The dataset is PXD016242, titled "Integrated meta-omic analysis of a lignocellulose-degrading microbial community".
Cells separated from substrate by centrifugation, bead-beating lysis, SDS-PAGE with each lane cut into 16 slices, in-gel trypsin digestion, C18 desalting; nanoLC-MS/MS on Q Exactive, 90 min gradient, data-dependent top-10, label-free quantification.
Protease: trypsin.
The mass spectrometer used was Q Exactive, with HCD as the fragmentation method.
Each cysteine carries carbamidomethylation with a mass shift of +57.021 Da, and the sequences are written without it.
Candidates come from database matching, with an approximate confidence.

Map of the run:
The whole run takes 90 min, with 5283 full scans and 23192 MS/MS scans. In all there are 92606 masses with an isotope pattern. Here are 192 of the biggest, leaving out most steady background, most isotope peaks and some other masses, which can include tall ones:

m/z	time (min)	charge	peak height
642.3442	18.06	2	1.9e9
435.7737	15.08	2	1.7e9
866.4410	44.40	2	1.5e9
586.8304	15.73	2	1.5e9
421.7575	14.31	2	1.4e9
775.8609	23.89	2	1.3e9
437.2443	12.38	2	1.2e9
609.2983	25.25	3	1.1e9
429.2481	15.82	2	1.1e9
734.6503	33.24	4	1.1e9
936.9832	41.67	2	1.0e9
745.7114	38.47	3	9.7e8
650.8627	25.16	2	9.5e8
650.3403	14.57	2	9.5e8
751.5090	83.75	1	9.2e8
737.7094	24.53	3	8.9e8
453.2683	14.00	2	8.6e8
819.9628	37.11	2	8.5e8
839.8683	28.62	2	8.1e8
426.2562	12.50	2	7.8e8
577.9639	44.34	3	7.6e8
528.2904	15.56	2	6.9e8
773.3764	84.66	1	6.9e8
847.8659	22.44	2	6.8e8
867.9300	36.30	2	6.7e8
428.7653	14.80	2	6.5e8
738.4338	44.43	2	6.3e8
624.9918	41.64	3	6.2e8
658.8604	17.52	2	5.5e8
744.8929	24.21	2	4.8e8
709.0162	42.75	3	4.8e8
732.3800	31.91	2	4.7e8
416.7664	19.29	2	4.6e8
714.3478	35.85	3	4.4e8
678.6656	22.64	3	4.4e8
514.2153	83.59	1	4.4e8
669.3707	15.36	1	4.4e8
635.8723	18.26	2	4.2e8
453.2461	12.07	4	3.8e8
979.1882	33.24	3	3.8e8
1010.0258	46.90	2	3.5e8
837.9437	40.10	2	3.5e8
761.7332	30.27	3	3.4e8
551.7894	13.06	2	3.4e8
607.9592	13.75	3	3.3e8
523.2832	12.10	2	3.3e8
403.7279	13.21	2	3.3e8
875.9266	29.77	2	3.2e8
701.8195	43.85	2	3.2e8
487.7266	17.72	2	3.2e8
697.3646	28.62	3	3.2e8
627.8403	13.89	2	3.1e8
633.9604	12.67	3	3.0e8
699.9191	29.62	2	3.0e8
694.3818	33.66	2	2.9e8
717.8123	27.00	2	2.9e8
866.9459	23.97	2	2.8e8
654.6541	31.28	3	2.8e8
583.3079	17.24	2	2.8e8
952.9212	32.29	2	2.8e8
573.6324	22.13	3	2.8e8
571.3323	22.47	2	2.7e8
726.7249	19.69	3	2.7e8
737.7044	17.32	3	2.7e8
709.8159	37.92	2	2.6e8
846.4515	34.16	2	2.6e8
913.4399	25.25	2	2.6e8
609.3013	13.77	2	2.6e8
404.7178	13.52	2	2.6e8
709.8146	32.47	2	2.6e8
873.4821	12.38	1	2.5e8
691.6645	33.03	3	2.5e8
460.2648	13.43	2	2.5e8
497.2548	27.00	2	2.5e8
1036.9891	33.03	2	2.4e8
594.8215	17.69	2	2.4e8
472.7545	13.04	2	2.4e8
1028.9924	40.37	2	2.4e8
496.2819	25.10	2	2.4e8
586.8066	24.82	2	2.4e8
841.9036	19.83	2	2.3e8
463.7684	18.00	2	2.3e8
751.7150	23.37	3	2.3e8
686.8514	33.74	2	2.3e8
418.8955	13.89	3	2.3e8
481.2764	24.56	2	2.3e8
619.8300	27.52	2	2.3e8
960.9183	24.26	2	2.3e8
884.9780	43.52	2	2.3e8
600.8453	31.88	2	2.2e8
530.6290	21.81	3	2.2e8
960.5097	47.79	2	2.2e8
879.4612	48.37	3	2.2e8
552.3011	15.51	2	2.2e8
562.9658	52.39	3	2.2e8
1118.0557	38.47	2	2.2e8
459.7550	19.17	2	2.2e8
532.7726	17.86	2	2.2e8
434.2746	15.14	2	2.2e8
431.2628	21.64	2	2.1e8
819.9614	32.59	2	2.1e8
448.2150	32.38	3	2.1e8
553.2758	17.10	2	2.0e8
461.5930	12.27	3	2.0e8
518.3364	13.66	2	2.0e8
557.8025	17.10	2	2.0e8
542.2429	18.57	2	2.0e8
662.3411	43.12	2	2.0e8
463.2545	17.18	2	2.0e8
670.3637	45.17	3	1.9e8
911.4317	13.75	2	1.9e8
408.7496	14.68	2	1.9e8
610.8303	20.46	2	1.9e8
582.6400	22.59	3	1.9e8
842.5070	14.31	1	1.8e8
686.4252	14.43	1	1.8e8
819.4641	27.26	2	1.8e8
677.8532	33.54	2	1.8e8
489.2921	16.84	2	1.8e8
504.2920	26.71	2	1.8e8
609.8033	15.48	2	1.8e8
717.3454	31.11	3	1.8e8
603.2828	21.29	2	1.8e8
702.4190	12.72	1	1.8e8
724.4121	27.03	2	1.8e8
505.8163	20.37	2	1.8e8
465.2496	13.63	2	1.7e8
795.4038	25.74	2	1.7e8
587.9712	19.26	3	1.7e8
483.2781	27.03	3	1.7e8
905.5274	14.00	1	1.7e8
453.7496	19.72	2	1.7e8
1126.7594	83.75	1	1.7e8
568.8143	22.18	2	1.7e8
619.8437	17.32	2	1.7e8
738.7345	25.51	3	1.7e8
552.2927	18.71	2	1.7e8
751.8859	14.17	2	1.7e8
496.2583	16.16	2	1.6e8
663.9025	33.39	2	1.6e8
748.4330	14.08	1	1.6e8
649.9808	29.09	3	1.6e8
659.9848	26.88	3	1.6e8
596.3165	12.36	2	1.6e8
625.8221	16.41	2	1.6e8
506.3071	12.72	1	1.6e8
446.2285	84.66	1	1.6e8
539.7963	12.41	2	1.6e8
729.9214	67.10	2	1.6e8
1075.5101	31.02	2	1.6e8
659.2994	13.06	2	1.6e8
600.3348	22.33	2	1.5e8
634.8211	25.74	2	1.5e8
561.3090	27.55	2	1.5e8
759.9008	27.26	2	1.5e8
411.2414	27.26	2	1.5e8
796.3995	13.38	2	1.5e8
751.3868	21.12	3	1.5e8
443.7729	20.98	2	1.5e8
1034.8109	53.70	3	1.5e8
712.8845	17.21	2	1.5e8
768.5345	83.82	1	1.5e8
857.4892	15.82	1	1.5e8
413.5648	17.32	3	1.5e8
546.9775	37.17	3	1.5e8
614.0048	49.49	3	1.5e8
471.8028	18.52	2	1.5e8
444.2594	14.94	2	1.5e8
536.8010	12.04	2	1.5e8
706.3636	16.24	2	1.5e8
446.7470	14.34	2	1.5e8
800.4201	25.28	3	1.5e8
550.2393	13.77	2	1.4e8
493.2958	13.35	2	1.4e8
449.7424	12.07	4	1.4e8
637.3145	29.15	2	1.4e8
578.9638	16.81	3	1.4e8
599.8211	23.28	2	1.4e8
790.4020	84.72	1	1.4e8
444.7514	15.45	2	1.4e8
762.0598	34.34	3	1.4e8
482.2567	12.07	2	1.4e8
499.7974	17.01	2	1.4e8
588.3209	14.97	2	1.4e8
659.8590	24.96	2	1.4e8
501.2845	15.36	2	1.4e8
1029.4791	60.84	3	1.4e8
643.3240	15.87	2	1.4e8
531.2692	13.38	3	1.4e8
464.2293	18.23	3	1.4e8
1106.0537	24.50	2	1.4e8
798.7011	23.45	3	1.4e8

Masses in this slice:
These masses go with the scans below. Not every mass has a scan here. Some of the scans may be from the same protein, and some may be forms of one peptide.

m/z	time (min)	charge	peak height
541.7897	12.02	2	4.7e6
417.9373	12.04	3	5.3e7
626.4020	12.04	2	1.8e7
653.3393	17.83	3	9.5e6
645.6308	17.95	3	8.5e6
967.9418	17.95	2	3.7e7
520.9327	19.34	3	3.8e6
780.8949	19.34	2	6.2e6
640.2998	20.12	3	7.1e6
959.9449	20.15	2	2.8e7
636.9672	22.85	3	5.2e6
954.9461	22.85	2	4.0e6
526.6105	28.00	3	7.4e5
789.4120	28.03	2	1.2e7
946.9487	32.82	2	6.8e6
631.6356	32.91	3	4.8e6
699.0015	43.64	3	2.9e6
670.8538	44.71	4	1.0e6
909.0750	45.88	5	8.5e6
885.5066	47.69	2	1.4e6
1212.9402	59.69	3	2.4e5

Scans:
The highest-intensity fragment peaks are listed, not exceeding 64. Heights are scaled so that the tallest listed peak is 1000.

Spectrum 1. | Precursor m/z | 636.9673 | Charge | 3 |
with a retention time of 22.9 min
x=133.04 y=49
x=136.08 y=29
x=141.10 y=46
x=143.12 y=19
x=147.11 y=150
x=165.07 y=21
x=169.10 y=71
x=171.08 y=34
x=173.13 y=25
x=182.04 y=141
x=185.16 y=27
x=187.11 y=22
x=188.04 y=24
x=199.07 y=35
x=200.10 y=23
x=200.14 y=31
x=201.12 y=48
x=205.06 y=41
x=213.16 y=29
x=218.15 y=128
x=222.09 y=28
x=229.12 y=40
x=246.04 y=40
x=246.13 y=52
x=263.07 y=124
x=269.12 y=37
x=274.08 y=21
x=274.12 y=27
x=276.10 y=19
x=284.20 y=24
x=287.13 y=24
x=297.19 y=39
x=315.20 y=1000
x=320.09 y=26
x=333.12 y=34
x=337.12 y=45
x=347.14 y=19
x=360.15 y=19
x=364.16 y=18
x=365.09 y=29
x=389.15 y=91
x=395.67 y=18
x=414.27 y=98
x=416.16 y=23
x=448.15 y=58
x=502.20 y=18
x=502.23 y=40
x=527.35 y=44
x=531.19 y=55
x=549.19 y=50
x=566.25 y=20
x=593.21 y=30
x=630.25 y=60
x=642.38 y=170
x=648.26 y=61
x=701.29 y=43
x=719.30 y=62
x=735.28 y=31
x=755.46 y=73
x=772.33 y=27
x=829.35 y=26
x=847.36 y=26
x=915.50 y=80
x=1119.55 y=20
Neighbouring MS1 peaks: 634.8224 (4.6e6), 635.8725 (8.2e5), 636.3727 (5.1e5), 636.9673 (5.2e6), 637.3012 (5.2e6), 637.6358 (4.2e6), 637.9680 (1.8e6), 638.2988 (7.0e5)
Peak annotations: {"y1 +K": 147.11, "y2 +A": 218.15, "y3 +P": 315.20, "y4 +V": 414.27, "y5 +L": 527.35, "y6 +D": 642.38, "y7 +I": 755.46, "y8 +C": 915.50, "y10 +GM[Oxidation]": 1119.55, "b2 +DM[Oxidation]": 263.07, "b3 +G": 320.09, "b4 +Q": 448.15, "b5 +T": 549.19, "b6 +V": 648.26, "b7 +A": 719.30, "b9 +AG": 847.36, "y2-18": 200.14, "y2-17": 201.12, "y3-18": 297.19, "b2-64": 199.07, "b5-18": 531.19, "b6-18": 630.25, "b7-18": 701.29, "b8-18": 772.33, "b9-18": 829.35, "int PA-28": 141.10, "int PA": 169.10, "int LV-28": 185.16, "int AAG": 200.10, "int M[Oxidation]G": 205.06, "int LV": 213.16, "int ID": 229.12, "int CI-28": 246.13, "int GQT-18": 269.12, "int CI": 274.12, "int AGM[Oxidation]": 276.10, "int GQT": 287.13, "int M[Oxidation]GQ": 333.12, "int AAGM[Oxidation]": 347.14, "int GM[Oxidation]C": 365.09, "int CID": 389.15, "int CIDL": 502.23, "imm. C(cam)": 133.04}
Best candidate: DM[Oxidation]GQTVAAGM[Oxidation]CIDLVPAK, near certain

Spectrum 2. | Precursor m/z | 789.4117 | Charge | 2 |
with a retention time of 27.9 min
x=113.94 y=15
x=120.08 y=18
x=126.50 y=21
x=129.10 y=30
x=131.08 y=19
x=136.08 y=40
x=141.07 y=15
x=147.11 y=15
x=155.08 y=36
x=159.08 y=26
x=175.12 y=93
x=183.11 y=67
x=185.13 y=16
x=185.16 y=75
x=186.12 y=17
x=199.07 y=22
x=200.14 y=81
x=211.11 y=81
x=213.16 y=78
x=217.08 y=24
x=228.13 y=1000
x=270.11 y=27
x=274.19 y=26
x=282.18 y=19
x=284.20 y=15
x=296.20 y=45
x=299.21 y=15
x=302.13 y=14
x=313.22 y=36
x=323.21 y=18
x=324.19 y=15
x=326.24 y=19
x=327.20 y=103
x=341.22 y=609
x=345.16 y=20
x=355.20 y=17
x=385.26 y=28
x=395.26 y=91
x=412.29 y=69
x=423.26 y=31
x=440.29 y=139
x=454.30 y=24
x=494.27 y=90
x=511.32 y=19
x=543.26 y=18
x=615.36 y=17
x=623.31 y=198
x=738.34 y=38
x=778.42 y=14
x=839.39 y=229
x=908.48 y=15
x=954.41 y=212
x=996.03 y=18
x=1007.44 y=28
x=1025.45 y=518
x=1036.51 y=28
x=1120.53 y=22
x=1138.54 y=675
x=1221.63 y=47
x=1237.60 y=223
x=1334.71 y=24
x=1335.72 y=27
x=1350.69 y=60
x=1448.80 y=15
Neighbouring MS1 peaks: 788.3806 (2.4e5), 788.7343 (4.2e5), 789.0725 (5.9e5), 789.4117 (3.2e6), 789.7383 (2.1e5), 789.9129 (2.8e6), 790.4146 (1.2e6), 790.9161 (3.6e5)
Peak annotations: {"y1 +R": 175.12, "y2 +V": 274.19, "y4 +GY": 494.27, "y5 +E": 623.31, "y6 +D": 738.34, "y7 +T": 839.39, "y8 +D": 954.41, "y9 +A": 1025.45, "y10 +I": 1138.54, "y11 +V": 1237.60, "y12 +L": 1350.69, "b2 +LN": 228.13, "b3 +L": 341.22, "b4 +V": 440.29, "y9-18": 1007.44, "y10-18": 1120.53, "b2-17": 211.11, "b3-18": 323.21, "b3-17": 324.19, "b4-17": 423.26, "a2": 200.14, "a3": 313.22, "a4": 412.29, "int IA": 185.13, "int LV-28": 185.16, "int DT-18": 199.07, "int LV": 213.16, "int DT": 217.08, "int VIA": 284.20, "int LVI": 326.24, "int NLV": 327.20, "imm. Y": 136.08}
Best candidate: LNLVIADTDEGYVR, near certain

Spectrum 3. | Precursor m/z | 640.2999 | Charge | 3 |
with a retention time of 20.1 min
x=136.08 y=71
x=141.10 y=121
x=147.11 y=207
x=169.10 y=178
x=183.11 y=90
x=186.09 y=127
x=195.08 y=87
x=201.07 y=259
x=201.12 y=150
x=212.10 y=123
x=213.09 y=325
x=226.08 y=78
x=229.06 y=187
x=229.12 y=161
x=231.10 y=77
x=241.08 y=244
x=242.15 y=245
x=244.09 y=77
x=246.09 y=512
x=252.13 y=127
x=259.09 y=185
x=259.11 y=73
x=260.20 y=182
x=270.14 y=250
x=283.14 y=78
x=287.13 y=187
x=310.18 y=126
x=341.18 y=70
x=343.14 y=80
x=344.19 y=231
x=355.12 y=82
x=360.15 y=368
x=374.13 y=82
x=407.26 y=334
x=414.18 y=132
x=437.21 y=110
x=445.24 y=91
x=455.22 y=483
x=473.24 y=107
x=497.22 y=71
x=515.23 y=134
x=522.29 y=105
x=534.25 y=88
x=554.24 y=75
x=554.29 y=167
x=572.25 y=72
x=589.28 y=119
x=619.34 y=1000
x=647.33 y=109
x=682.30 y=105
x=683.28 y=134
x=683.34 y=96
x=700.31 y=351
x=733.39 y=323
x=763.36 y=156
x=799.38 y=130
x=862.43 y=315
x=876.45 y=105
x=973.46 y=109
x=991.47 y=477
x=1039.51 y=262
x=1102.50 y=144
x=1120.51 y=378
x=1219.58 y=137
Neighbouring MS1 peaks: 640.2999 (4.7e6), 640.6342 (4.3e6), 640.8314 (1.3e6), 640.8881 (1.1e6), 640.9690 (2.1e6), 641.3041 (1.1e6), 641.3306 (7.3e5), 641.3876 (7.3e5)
Peak annotations: {"y1 +K": 147.11, "y2 +L": 260.20, "y3 +F": 407.26, "y4 +D": 522.29, "y5 +P": 619.34, "y5^2": 310.18, "y6 +N": 733.39, "y7 +E": 862.43, "y8 +E": 991.47, "y9 +E": 1120.51, "y10 +V": 1219.58, "b2 +MN": 246.09, "b3 +P": 343.14, "b4 +A": 414.18, "b5 +T": 515.23, "b6 +G": 572.25, "b7 +Q": 700.31, "b8 +V": 799.38, "y8-18": 973.46, "y9-18": 1102.50, "b2-17": 229.06, "b5-18": 497.22, "b6-18": 554.24, "b7-18": 682.30, "b7-17": 683.28, "int PA-28": 141.10, "int PA": 169.10, "int GQ": 186.09, "int VE-28": 201.12, "int NP": 212.10, "int PD": 213.09, "int EN-18": 226.08, "int VE": 229.12, "int EE-28": 231.10, "int EE-18": 241.08, "int EN": 244.09, "int PAT-18": 252.13, "int EE": 259.09, "int PAT": 270.14, "int NPA": 283.14, "int TGQ": 287.13, "int PDF": 360.15, "int PATGQ": 455.22, "int PDFL": 473.24, "int PATGQV": 554.29}
Best candidate: MNPATGQVEEENPDFLK, near certain

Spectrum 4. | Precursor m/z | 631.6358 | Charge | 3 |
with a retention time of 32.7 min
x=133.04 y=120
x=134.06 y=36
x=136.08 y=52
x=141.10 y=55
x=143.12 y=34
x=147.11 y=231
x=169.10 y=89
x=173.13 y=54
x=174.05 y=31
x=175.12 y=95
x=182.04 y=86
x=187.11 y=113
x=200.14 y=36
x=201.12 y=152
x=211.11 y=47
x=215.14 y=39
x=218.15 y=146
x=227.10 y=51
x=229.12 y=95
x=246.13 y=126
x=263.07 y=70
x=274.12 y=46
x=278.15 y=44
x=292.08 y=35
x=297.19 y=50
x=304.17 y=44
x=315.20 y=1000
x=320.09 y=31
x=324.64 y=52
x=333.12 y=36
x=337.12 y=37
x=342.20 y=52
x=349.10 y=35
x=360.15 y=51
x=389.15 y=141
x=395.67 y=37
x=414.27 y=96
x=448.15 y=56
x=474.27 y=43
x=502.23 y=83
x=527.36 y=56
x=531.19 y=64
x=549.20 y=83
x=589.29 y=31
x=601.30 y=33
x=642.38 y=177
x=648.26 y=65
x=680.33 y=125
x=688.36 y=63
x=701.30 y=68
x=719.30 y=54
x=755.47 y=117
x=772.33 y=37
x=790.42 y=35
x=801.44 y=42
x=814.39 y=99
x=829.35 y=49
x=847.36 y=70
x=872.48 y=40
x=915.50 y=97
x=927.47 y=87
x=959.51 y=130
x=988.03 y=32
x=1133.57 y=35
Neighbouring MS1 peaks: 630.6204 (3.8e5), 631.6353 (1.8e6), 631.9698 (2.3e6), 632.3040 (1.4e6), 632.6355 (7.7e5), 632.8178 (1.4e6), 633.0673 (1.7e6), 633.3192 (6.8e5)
Against scan 1, the neutral mass is about 15.99 Da lighter. Recurring here: scan 1's y1, y2, y3, y4, y5, y6, y7 and y8.
Peak annotations: {"y1 +K": 147.11, "y2 +A": 218.15, "y3 +P": 315.20, "y4 +V": 414.27, "y5 +L": 527.36, "y6 +D": 642.38, "y7 +I": 755.47, "y8 +C": 915.50, "b2 +DM[Oxidation]": 263.07, "b3 +G": 320.09, "b4 +Q": 448.15, "b5 +T": 549.20, "b6 +V": 648.26, "b7 +A": 719.30, "b9 +AG": 847.36, "y2-18": 200.14, "y2-17": 201.12, "y3-18": 297.19, "b5-18": 531.19, "b7-18": 701.30, "b8-18": 772.33, "b9-18": 829.35, "int PA-28": 141.10, "int PA": 169.10, "int ID": 229.12, "int CI-28": 246.13, "int CI": 274.12, "int MC": 292.08, "int M[Oxidation]GQ": 333.12, "int IDL": 342.20, "int GMC": 349.10, "int CID": 389.15, "int CIDL": 502.23, "imm. C(cam)": 133.04}
Best candidate: DM[Oxidation]GQTVAAGMCIDLVPAK, near certain

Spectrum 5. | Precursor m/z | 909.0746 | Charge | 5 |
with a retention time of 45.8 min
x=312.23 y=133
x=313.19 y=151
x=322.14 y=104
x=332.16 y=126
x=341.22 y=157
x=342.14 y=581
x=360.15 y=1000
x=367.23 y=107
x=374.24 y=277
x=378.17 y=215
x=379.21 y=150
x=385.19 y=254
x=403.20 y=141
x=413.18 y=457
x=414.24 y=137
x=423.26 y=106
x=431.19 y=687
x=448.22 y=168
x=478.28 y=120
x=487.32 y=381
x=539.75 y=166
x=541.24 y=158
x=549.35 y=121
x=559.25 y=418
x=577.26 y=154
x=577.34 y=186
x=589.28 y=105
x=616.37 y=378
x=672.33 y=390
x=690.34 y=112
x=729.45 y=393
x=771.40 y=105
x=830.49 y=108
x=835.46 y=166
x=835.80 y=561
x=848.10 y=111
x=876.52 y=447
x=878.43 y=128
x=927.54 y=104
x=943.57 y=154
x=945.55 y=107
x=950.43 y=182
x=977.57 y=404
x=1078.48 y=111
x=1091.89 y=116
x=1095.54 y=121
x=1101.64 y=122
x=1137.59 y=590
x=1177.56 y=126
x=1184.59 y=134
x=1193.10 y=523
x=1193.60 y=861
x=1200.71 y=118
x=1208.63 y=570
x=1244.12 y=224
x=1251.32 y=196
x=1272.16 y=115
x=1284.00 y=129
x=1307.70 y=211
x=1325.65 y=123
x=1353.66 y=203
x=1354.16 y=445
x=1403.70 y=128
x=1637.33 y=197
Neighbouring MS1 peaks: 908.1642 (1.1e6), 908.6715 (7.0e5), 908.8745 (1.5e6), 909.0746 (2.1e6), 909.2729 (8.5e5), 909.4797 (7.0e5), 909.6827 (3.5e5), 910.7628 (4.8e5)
Peak annotations: {"y3 +VQK": 374.24, "y4 +L": 487.32, "y5 +E": 616.37, "y6 +L": 729.45, "y7 +F": 876.52, "y8 +T": 977.57, "y9 +C": 1137.59, "y10 +A": 1208.63, "y11 +V": 1307.70, "y20^2": 1193.10, "y23^2 +GYT": 1353.66, "b3 +EFT": 378.17, "b5 +AQ": 577.26, "b6 +I": 690.34, "b3-18": 360.15, "b4-18": 431.19, "b5-18": 559.25, "b6-18": 672.33, "b7-18": 771.40, "int IVV": 312.23, "int AQI": 313.19, "int GYT": 322.14, "int QIV": 341.22, "int PGVI": 367.23, "int LQH": 379.21, "int TAQI": 414.24, "int FTAQ": 448.22, "int VLQH": 478.28, "y20^2 M+1": 1193.60, "y23^2 M+1": 1354.16}
Best candidate: EFTAQIVVLQHPGVITVGYTPVFHCHTAQVACTFLELVQK at M+3, toss-up; or EFTAQIVVLQHPGVITVGYTPVFHCHTAQ[Deamidated]VACTFLELVQK at M+2, long shot

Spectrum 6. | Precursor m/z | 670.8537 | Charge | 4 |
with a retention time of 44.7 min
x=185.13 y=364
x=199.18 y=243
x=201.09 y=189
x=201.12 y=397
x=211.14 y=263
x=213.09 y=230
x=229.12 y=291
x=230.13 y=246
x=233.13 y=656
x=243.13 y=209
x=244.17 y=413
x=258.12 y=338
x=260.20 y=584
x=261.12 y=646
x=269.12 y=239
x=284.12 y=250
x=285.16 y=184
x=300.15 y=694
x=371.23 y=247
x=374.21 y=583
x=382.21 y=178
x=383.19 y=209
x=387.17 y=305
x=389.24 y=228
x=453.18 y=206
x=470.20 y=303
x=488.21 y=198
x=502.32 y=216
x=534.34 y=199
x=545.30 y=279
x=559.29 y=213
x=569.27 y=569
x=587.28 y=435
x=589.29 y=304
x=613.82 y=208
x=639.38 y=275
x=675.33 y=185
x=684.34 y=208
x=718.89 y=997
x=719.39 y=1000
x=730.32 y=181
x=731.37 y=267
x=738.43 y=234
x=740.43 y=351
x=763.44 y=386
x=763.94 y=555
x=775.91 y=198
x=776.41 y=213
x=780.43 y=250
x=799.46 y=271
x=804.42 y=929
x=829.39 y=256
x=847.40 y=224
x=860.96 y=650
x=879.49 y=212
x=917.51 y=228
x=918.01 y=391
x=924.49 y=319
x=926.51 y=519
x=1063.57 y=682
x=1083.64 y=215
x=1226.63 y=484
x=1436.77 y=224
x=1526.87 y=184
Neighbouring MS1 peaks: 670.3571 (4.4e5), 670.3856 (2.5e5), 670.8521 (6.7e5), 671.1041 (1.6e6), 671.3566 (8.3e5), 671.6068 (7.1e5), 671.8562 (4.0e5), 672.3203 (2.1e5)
Peak annotations: {"y2 +LK": 260.20, "y3 +E": 389.24, "y4 +L": 502.32, "y5 +H": 639.38, "y6 +T": 740.43, "y7 +W": 926.51, "y8 +H": 1063.57, "y9 +Y": 1226.63, "y9^2": 613.82, "y11 +PL": 1436.77, "y11^2": 718.89, "y12^2 +N": 775.91, "y13^2 +G": 804.42, "y14^2 +L": 860.96, "b2 +WA": 258.12, "b3 +E": 387.17, "b4 +T": 488.21, "b5 +V": 587.28, "b6 +P": 684.34, "b7 +Y": 847.40, "y3-18": 371.23, "b4-18": 470.20, "b5-18": 569.27, "b7-18": 829.39, "a2": 230.13, "a5": 559.29, "int AE": 201.09, "int TV": 201.12, "int PL": 211.14, "int PY-28": 233.13, "int LE": 243.13, "int PY": 261.12, "int GNP": 269.12, "int LGN": 285.16, "int PYL": 374.21, "int LGNP": 382.21, "y11^2 M+1": 719.39, "y12^2 M+1": 776.41}
Best candidate: WAETVPYLLGNPLYHWTHLELK, near certain

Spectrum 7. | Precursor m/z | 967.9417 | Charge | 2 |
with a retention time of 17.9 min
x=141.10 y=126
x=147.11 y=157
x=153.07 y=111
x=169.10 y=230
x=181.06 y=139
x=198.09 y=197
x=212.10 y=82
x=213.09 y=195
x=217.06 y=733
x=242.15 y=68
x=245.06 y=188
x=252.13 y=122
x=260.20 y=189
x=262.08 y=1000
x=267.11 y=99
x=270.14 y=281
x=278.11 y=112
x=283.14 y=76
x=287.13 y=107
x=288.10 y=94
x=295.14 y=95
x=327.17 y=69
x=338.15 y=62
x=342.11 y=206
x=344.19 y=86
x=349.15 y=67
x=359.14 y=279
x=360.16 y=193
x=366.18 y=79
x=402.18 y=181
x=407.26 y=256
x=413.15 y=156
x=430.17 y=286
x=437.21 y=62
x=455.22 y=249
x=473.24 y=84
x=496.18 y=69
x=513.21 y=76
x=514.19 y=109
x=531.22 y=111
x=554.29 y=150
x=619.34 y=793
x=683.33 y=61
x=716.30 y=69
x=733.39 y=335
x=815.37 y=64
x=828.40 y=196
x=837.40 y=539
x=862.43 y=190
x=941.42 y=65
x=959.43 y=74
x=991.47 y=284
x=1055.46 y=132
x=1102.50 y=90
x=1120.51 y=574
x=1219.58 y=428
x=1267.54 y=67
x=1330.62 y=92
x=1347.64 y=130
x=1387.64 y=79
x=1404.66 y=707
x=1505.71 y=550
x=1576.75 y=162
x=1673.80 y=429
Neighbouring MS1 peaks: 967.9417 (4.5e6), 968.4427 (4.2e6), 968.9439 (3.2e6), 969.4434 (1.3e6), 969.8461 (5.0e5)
Relative to scan 3, this peptide measures about 15.99 Da heavier. Shared peaks include that scan's y2, y3, y5, y6, y7, y8, y9 and y10. Shifted by that mass: scan 3's b2 to 262.08, b3 to 359.14, b4 to 430.17, b5 to 531.22, b7 to 716.30.
Peak annotations: {"y1 +K": 147.11, "y2 +L": 260.20, "y3 +F": 407.26, "y5 +PD": 619.34, "y6 +N": 733.39, "y7 +E": 862.43, "y8 +E": 991.47, "y9 +E": 1120.51, "y10 +V": 1219.58, "y11 +Q": 1347.64, "y12 +G": 1404.66, "y13 +T": 1505.71, "y14 +A": 1576.75, "y15 +P": 1673.80, "y15^2": 837.40, "b2 +M[Oxidation]N": 262.08, "b3 +P": 359.14, "b4 +A": 430.17, "b5 +T": 531.22, "b7 +GQ": 716.30, "b8 +V": 815.37, "y9-18": 1102.50, "y11-17": 1330.62, "y12-17": 1387.64, "y15-18^2": 828.40, "b2-64": 198.09, "b2-17": 245.06, "b3-64": 295.14, "b3-17": 342.11, "b4-64": 366.18, "b4-17": 413.15, "b5-18": 513.21, "b5-17": 514.19, "a4": 402.18, "precursor-17^2": 959.43, "int PA-28": 141.10, "int PA": 169.10, "int NP": 212.10, "int PD": 213.09, "int PAT-18": 252.13, "int PAT": 270.14, "int NPA": 283.14, "int TGQ": 287.13, "int PATG": 327.17, "int PDF": 360.16, "int PATGQ": 455.22, "int PDFL": 473.24, "int PATGQV": 554.29}
Best candidate: M[Oxidation]NPATGQVEEENPDFLK, near certain

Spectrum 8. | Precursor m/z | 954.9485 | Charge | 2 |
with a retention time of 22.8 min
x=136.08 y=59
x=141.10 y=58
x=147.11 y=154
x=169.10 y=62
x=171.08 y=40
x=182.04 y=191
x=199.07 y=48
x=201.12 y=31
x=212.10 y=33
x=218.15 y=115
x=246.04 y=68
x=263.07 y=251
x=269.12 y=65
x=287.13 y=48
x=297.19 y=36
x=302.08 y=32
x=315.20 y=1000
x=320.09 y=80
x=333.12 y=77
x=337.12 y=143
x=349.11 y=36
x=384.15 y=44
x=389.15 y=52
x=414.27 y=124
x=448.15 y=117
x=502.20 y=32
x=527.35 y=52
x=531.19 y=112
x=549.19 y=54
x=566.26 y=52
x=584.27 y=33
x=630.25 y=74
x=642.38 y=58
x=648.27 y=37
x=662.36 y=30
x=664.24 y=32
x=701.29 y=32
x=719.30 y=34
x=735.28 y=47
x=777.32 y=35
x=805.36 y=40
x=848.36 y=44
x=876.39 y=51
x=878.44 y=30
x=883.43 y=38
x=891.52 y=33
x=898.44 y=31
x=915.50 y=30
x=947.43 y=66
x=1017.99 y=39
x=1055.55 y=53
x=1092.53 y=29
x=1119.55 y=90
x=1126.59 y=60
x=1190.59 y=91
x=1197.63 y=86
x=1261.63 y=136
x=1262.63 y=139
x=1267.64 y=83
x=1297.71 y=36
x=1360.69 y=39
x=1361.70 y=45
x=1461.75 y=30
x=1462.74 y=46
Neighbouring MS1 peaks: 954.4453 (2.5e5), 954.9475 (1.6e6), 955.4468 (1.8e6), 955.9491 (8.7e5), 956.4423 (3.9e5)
The same neutral mass as scan 1, in a different charge state and at about the same time. Recurring here: scan 1's y1, y2, y3, y4, y5, y6, y8 and y10.
Peak annotations: {"y1 +K": 147.11, "y2 +A": 218.15, "y3 +P": 315.20, "y4 +V": 414.27, "y5 +L": 527.35, "y6 +D": 642.38, "y8 +CI": 915.50, "y10 +GM[Oxidation]": 1119.55, "y11 +A": 1190.59, "y12 +A": 1261.63, "y13 +V": 1360.69, "y14 +T": 1461.75, "b2 +DM[Oxidation]": 263.07, "b3 +G": 320.09, "b4 +Q": 448.15, "b5 +T": 549.19, "b6 +V": 648.27, "b7 +A": 719.30, "y2-17": 201.12, "y3-18": 297.19, "y10-64": 1055.55, "y11-64": 1126.59, "y12-64": 1197.63, "b2-64": 199.07, "b3-18": 302.08, "b4-64": 384.15, "b5-18": 531.19, "b6-64": 584.27, "b6-18": 630.25, "b7-18": 701.29, "int PA-28": 141.10, "int PA": 169.10, "int GQT-18": 269.12, "int GQT": 287.13, "int M[Oxidation]GQ": 333.12, "int CID": 389.15, "y12 M+1": 1262.63, "y13 M+1": 1361.70, "y14 M+1": 1462.74}
Best candidate: DM[Oxidation]GQTVAAGM[Oxidation]CIDLVPAK, near certain

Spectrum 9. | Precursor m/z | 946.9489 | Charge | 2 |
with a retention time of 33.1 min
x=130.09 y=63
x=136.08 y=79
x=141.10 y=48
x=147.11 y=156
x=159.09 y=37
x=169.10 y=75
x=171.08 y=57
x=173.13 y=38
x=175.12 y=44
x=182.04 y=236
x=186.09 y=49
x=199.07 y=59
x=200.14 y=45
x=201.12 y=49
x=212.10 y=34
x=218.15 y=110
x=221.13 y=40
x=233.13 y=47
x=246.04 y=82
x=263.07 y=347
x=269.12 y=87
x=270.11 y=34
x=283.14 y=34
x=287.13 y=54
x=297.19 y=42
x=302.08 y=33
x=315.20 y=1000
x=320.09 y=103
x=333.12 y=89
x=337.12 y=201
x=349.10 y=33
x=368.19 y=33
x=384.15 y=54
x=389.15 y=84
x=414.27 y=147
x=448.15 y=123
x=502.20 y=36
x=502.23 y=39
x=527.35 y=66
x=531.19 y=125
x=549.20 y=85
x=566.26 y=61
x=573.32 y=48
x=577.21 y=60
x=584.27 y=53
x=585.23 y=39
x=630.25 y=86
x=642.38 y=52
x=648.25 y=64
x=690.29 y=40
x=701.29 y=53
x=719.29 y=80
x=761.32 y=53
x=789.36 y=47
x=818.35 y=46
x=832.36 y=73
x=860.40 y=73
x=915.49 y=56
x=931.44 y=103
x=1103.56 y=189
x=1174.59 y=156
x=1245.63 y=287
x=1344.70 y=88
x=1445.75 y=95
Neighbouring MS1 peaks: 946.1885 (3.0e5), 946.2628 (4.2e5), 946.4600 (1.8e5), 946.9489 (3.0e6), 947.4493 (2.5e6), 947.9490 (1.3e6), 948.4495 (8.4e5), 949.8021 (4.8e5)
The same neutral mass as scan 4, in a different charge state and at about the same time. The peaks in common include that scan's b5, y1, y2, y3, y4, y5, y6 and y8.
Peak annotations: {"y1 +K": 147.11, "y2 +A": 218.15, "y3 +P": 315.20, "y4 +V": 414.27, "y5 +L": 527.35, "y6 +D": 642.38, "y8 +CI": 915.49, "y10 +GM": 1103.56, "y11 +A": 1174.59, "y12 +A": 1245.63, "y13 +V": 1344.70, "y14 +T": 1445.75, "b2 +DM[Oxidation]": 263.07, "b3 +G": 320.09, "b4 +Q": 448.15, "b5 +T": 549.20, "y1-17": 130.09, "y2-18": 200.14, "y2-17": 201.12, "y3-18": 297.19, "b2-64": 199.07, "b3-18": 302.08, "b4-64": 384.15, "b5-18": 531.19, "b6-64": 584.27, "b6-18": 630.25, "b7-18": 701.29, "int PA-28": 141.10, "int PA": 169.10, "int GQ": 186.09, "int GQT-18": 269.12, "int GQT": 287.13, "int M[Oxidation]GQ": 333.12, "int CID": 389.15, "int CIDL": 502.23}
Best candidate: DM[Oxidation]GQTVAAGMCIDLVPAK, near certain

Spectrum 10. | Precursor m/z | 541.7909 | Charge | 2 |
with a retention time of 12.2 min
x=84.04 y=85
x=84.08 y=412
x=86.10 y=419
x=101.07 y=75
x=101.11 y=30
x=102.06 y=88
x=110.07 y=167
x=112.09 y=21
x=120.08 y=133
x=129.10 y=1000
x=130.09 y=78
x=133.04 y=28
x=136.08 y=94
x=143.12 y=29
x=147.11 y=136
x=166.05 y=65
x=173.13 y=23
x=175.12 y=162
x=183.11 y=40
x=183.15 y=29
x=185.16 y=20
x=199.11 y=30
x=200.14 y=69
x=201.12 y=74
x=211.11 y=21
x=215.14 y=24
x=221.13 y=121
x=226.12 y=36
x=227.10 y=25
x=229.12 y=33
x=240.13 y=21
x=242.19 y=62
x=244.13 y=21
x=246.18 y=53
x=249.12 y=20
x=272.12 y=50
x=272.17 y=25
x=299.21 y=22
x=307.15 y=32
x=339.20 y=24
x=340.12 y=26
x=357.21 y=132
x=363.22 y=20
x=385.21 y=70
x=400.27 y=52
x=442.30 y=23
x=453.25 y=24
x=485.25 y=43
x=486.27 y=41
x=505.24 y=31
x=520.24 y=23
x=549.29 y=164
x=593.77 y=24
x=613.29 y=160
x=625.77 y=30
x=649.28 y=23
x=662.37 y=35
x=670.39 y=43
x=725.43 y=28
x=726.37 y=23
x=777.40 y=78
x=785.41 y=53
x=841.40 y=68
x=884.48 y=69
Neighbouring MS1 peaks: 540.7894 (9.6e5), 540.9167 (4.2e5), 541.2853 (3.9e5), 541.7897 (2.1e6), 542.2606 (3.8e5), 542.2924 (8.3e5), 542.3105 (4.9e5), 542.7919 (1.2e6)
Peak annotations: {"y1 +R": 175.12, "y5": 613.29, "y5^2": 307.15, "y6 +I": 726.37, "y7 +D": 841.40, "y8^2 +K": 485.25, "b2 +IK": 242.19, "b3 +D": 357.21, "y5-64": 549.29, "y6-64": 662.37, "y7-64": 777.40, "y8-64^2": 453.25, "b3-18": 339.20, "imm. K-17": 84.08, "imm. L/I": 86.10, "imm. K": 101.11, "imm. H": 110.07, "imm. R-17": 112.09}
Best candidate: IKDIPHM[Oxidation]GR, near certain

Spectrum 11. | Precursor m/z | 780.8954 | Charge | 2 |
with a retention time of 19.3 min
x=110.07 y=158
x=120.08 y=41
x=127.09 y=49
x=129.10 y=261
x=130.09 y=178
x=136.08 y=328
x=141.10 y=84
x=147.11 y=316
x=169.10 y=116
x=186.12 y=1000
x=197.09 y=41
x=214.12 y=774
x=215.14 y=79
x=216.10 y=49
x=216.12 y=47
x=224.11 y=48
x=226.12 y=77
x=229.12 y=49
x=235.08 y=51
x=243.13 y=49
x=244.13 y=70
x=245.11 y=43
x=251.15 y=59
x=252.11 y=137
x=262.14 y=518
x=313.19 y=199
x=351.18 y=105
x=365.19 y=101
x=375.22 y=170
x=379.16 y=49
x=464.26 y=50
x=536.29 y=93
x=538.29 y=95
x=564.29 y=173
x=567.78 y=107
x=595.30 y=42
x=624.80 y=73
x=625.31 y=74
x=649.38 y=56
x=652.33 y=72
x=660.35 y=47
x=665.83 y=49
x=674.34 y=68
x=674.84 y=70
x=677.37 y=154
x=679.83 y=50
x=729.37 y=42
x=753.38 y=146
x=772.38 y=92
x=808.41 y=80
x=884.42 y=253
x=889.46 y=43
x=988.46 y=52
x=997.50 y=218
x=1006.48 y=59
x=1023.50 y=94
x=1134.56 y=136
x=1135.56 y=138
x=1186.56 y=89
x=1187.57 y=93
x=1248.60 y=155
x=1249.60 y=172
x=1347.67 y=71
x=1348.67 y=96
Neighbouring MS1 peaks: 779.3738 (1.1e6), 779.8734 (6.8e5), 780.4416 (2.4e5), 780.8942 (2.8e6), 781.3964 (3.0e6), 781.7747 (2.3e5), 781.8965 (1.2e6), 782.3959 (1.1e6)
Peak annotations: {"y1 +K": 147.11, "y2 +D": 262.14, "y3 +L": 375.22, "y4 +Y": 538.29, "y5 +N": 652.33, "y6 +T": 753.38, "y7 +M": 884.42, "y8 +L": 997.50, "y9 +H": 1134.56, "y9^2": 567.78, "y10 +N": 1248.60, "y10^2": 624.80, "y11 +V": 1347.67, "y11^2": 674.34, "b2 +NV": 214.12, "b3 +V": 313.19, "b5 +NH": 564.29, "b6 +L": 677.37, "b7 +M": 808.41, "b9 +TN": 1023.50, "b10 +Y": 1186.56, "y1-18": 129.10, "y1-17": 130.09, "y2-18": 244.13, "y2-17": 245.11, "y11-17^2": 665.83, "b2-17": 197.09, "b6-17": 660.35, "b9-17": 1006.48, "a2": 186.12, "a5": 536.29, "a6": 649.38, "precursor-17^2": 772.38, "int TN": 216.10, "int NH-28": 224.11, "int LD": 229.12, "int HL": 251.15, "int NH": 252.11, "int VNH": 351.18, "int NHL": 365.19, "int TNY": 379.16, "int VNHL": 464.26, "imm. H": 110.07, "imm. Y": 136.08, "y10^2 M+1": 625.31, "y11^2 M+1": 674.84, "y9 M+1": 1135.56, "b10 M+1": 1187.57, "y10 M+1": 1249.60, "y11 M+1": 1348.67}
Best candidate: NVVNHLMTNYLDK, near certain

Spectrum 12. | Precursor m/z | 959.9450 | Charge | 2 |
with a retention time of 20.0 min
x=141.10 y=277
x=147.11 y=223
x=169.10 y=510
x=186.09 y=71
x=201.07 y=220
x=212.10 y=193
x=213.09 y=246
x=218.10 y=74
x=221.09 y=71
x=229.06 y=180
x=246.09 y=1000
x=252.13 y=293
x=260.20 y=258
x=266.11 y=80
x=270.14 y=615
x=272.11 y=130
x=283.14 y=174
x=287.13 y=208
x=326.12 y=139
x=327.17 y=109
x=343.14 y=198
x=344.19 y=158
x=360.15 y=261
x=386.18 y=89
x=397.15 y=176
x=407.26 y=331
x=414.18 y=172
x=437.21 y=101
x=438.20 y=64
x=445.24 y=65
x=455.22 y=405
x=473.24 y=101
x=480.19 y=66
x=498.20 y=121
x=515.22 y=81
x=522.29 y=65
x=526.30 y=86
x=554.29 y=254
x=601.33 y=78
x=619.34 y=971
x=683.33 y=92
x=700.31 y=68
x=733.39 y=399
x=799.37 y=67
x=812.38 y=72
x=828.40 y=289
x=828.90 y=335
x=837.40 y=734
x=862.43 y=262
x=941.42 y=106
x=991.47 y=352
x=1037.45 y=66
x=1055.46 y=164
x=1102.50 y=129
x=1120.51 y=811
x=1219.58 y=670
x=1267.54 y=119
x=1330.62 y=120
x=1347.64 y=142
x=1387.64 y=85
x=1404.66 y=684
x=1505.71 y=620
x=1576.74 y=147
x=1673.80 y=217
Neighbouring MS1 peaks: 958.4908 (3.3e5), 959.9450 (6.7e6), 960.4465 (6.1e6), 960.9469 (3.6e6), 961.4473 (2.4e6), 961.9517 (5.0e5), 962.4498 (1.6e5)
Same neutral mass as scan 3, at another charge and at about the same time. Shared peaks include that scan's y3, y4, y5, y6, y7, y8, y9 and y10.
Peak annotations: {"y1 +K": 147.11, "y2 +L": 260.20, "y3 +F": 407.26, "y4 +D": 522.29, "y5 +P": 619.34, "y6 +N": 733.39, "y7 +E": 862.43, "y8 +E": 991.47, "y9 +E": 1120.51, "y10 +V": 1219.58, "y11 +Q": 1347.64, "y12 +G": 1404.66, "y13 +T": 1505.71, "y14 +A": 1576.74, "y15 +P": 1673.80, "y15^2": 837.40, "b2 +MN": 246.09, "b3 +P": 343.14, "b4 +A": 414.18, "b5 +T": 515.22, "b7 +GQ": 700.31, "b8 +V": 799.37, "y5-18": 601.33, "y9-18": 1102.50, "y11-17": 1330.62, "y12-17": 1387.64, "y15-18^2": 828.40, "b2-17": 229.06, "b3-17": 326.12, "b4-17": 397.15, "b5-17": 498.20, "a2": 218.10, "a4": 386.18, "int PA-28": 141.10, "int PA": 169.10, "int GQ": 186.09, "int NP": 212.10, "int PD": 213.09, "int PAT-18": 252.13, "int PAT": 270.14, "int NPA": 283.14, "int TGQ": 287.13, "int PATG": 327.17, "int PDF": 360.15, "int PATGQ": 455.22, "int PDFL": 473.24, "int PATGQV": 554.29, "y15-18^2 M+1": 828.90}
Best candidate: MNPATGQVEEENPDFLK, near certain

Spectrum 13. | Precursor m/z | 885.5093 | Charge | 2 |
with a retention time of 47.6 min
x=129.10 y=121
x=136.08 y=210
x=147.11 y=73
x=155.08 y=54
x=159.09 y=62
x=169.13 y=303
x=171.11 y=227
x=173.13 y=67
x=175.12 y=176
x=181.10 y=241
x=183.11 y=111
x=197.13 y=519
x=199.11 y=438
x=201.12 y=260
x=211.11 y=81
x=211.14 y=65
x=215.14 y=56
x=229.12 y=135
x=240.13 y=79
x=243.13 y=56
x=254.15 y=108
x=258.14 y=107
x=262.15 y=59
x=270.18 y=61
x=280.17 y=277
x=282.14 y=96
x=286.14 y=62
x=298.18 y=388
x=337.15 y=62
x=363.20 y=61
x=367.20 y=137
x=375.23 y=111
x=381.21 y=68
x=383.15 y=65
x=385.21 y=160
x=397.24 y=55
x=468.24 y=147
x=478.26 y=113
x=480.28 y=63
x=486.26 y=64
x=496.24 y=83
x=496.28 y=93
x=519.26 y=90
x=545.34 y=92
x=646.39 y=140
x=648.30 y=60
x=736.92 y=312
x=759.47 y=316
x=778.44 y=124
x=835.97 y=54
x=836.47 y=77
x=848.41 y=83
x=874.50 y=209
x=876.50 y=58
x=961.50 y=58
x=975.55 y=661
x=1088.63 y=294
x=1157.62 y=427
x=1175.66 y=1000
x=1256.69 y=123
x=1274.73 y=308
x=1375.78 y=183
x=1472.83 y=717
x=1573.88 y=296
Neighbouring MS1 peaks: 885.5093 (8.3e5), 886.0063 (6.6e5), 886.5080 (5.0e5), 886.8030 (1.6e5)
Peak annotations: {"y1 +R": 175.12, "y2 +S": 262.15, "y3 +L": 375.23, "y5 +AV": 545.34, "y6 +T": 646.39, "y7 +L": 759.47, "y8 +D": 874.50, "y9 +T": 975.55, "y10 +I": 1088.63, "y11 +S": 1175.66, "y12 +V": 1274.73, "y13 +T": 1375.78, "y14 +P": 1472.83, "y14^2": 736.92, "y15 +T": 1573.88, "y16^2 +P": 835.97, "b2 +VP": 197.13, "b3 +T": 298.18, "b5 +PT": 496.28, "y15-18^2": 778.44, "b3-18": 280.17, "b5-18": 478.26, "a2": 169.13, "a3": 270.18, "precursor-18^2": 876.50, "int AV": 171.11, "int TV-28": 173.13, "int PT-18": 181.10, "int TV-18": 183.11, "int PT": 199.11, "int TV": 201.12, "int IT": 215.14, "int DL": 229.12, "int PTVS": 385.21, "y16^2 M+1": 836.47}
Best candidate: VPTPTVSITDLTAVLSR, very likely

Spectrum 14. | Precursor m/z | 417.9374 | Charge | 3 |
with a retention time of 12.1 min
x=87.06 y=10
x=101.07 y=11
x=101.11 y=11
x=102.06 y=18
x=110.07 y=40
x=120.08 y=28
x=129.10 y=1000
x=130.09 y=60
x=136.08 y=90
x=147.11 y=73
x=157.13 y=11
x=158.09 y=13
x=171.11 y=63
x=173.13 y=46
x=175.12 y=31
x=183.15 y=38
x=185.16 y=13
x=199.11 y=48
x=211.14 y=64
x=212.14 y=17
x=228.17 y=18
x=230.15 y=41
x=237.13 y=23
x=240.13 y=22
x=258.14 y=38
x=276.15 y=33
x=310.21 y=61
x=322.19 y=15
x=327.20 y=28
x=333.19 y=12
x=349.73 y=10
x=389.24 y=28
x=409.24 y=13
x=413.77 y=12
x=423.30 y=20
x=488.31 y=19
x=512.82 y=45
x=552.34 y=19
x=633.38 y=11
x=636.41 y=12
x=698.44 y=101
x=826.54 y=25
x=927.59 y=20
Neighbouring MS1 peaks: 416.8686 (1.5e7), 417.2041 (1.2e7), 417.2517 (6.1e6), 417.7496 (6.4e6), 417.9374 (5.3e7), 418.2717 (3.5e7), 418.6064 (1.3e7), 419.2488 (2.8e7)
Peak annotations: {"y1 +K": 147.11, "y2 +E": 276.15, "y3 +I": 389.24, "y4 +V": 488.31, "y6 +PL": 698.44, "y6^2": 349.73, "y7 +K": 826.54, "y7^2": 413.77, "y8 +T": 927.59, "y9^2 +P": 512.82, "b2 +VK": 228.17, "y1-18": 129.10, "y1-17": 130.09, "y2-18": 258.14, "b2-17": 211.14, "int PLV": 310.21, "int KPT": 327.20, "int PLVI": 423.30, "int PLVIE": 552.34, "int PTKPLV": 636.41, "imm. K": 101.11, "imm. E": 102.06}
Best candidate: VKPTKPLVIEK, near certain

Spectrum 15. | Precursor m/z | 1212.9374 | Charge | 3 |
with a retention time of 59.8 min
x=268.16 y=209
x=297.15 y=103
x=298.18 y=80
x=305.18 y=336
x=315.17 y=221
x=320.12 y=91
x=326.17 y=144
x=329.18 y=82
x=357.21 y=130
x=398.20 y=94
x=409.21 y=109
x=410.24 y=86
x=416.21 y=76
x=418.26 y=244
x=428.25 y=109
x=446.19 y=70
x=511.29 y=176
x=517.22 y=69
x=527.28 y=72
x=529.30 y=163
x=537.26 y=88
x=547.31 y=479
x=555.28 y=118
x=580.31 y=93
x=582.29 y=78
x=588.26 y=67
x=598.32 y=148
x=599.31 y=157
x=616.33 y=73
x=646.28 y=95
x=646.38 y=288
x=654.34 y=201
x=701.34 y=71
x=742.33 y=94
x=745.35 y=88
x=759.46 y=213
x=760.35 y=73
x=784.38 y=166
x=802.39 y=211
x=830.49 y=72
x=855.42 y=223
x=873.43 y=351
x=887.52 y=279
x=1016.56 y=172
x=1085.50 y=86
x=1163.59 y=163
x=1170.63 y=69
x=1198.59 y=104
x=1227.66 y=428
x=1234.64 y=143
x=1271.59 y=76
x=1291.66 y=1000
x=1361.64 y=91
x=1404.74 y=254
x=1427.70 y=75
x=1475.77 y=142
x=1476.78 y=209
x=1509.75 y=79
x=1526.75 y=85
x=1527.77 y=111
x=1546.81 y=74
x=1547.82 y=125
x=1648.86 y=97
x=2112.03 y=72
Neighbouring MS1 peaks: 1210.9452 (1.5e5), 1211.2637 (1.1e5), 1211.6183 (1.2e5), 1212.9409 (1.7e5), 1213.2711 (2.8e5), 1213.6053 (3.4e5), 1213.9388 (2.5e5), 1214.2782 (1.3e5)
Peak annotations: nothing assigned
Best candidate: none found

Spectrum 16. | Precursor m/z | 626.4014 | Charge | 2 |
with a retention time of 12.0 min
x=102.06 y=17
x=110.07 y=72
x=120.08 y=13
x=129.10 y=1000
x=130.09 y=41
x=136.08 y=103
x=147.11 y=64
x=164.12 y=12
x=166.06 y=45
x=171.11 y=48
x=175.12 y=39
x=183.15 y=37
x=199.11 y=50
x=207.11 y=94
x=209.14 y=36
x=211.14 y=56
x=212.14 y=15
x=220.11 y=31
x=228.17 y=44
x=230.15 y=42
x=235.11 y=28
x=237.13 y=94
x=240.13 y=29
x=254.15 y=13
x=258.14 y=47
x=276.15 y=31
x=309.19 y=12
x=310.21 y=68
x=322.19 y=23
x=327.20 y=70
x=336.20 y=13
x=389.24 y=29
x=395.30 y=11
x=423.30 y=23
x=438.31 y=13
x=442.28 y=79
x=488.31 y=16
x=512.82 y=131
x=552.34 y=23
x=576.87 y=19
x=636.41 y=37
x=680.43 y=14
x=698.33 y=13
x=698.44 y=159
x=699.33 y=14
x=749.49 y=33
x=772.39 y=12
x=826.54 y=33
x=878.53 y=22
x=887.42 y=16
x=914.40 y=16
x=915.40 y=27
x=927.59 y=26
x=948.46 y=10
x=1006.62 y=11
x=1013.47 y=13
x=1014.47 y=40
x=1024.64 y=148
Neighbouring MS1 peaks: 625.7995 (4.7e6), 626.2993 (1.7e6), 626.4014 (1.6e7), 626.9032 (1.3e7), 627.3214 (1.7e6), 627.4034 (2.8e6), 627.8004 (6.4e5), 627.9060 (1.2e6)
Same neutral mass as scan 14, in a different charge state and at about the same time. Shared peaks include that scan's y1, y2, y3, y4, y6, y7, y8 and y9^2.
Peak annotations: {"y1 +K": 147.11, "y2 +E": 276.15, "y3 +I": 389.24, "y4 +V": 488.31, "y6 +PL": 698.44, "y7 +K": 826.54, "y8 +T": 927.59, "y9 +P": 1024.64, "y9^2": 512.82, "y10^2 +K": 576.87, "b2 +VK": 228.17, "y1-18": 129.10, "y1-17": 130.09, "y2-18": 258.14, "y6-18": 680.43, "y9-18": 1006.62, "b2-17": 211.14, "int KPT-18": 309.19, "int PLV": 310.21, "int KPT": 327.20, "int PLVI": 423.30, "int KPLV": 438.31, "int PLVIE": 552.34, "int PTKPLV": 636.41, "imm. E": 102.06}
Best candidate: VKPTKPLVIEK, very likely

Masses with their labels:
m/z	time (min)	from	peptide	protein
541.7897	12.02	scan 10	IKDIPHM[Oxidation]GR	tuf
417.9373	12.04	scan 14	VKPTKPLVIEK	tuf
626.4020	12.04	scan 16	VKPTKPLVIEK	tuf
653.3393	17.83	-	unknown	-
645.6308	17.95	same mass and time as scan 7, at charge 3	M[Oxidation]NPATGQVEEENPDFLK	tuf
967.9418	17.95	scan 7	M[Oxidation]NPATGQVEEENPDFLK	tuf
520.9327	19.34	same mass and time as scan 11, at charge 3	NVVNHLMTNYLDK	AAA domain-containing protein (A3DKA7)
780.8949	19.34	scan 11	NVVNHLMTNYLDK	AAA domain-containing protein (A3DKA7)
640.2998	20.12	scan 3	MNPATGQVEEENPDFLK	tuf
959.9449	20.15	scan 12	MNPATGQVEEENPDFLK	tuf
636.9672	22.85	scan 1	DM[Oxidation]GQTVAAGM[Oxidation]CIDLVPAK	tuf
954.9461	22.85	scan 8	DM[Oxidation]GQTVAAGM[Oxidation]CIDLVPAK	tuf
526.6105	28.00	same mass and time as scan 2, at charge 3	LNLVIADTDEGYVR	AAA domain-containing protein (A3DKA7)
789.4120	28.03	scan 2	LNLVIADTDEGYVR	AAA domain-containing protein (A3DKA7)
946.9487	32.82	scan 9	DM[Oxidation]GQTVAAGMCIDLVPAK	tuf
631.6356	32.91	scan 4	DM[Oxidation]GQTVAAGMCIDLVPAK	tuf
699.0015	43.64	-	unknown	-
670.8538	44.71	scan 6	WAETVPYLLGNPLYHWTHLELK	uxaC
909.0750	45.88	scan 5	EFTAQIVVLQHPGVITVGYTPVFHCHTAQVACTFLELVQK at M+3 (uncertain)	tuf
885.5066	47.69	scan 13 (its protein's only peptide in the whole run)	VPTPTVSITDLTAVLSR	gap (rests on one peptide)
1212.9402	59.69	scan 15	unknown	-

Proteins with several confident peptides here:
- Scans 1, 3, 4, 5, 7, 8, 9, 10, 12, 14 and 16: 5 peptides of Elongation factor 1-alpha (tuf, O27132, Methanothermobacter thermautotrophicus). These scans cover residues 307-363, 372-391 and 396-413 of its 413 residues.
- Scans 2 and 11: 2 peptides of AAA domain-containing protein (Cthe_3191, A3DKA7, Acetivibrio thermocellus). These scans cover residues 4-30 of its 406 residues.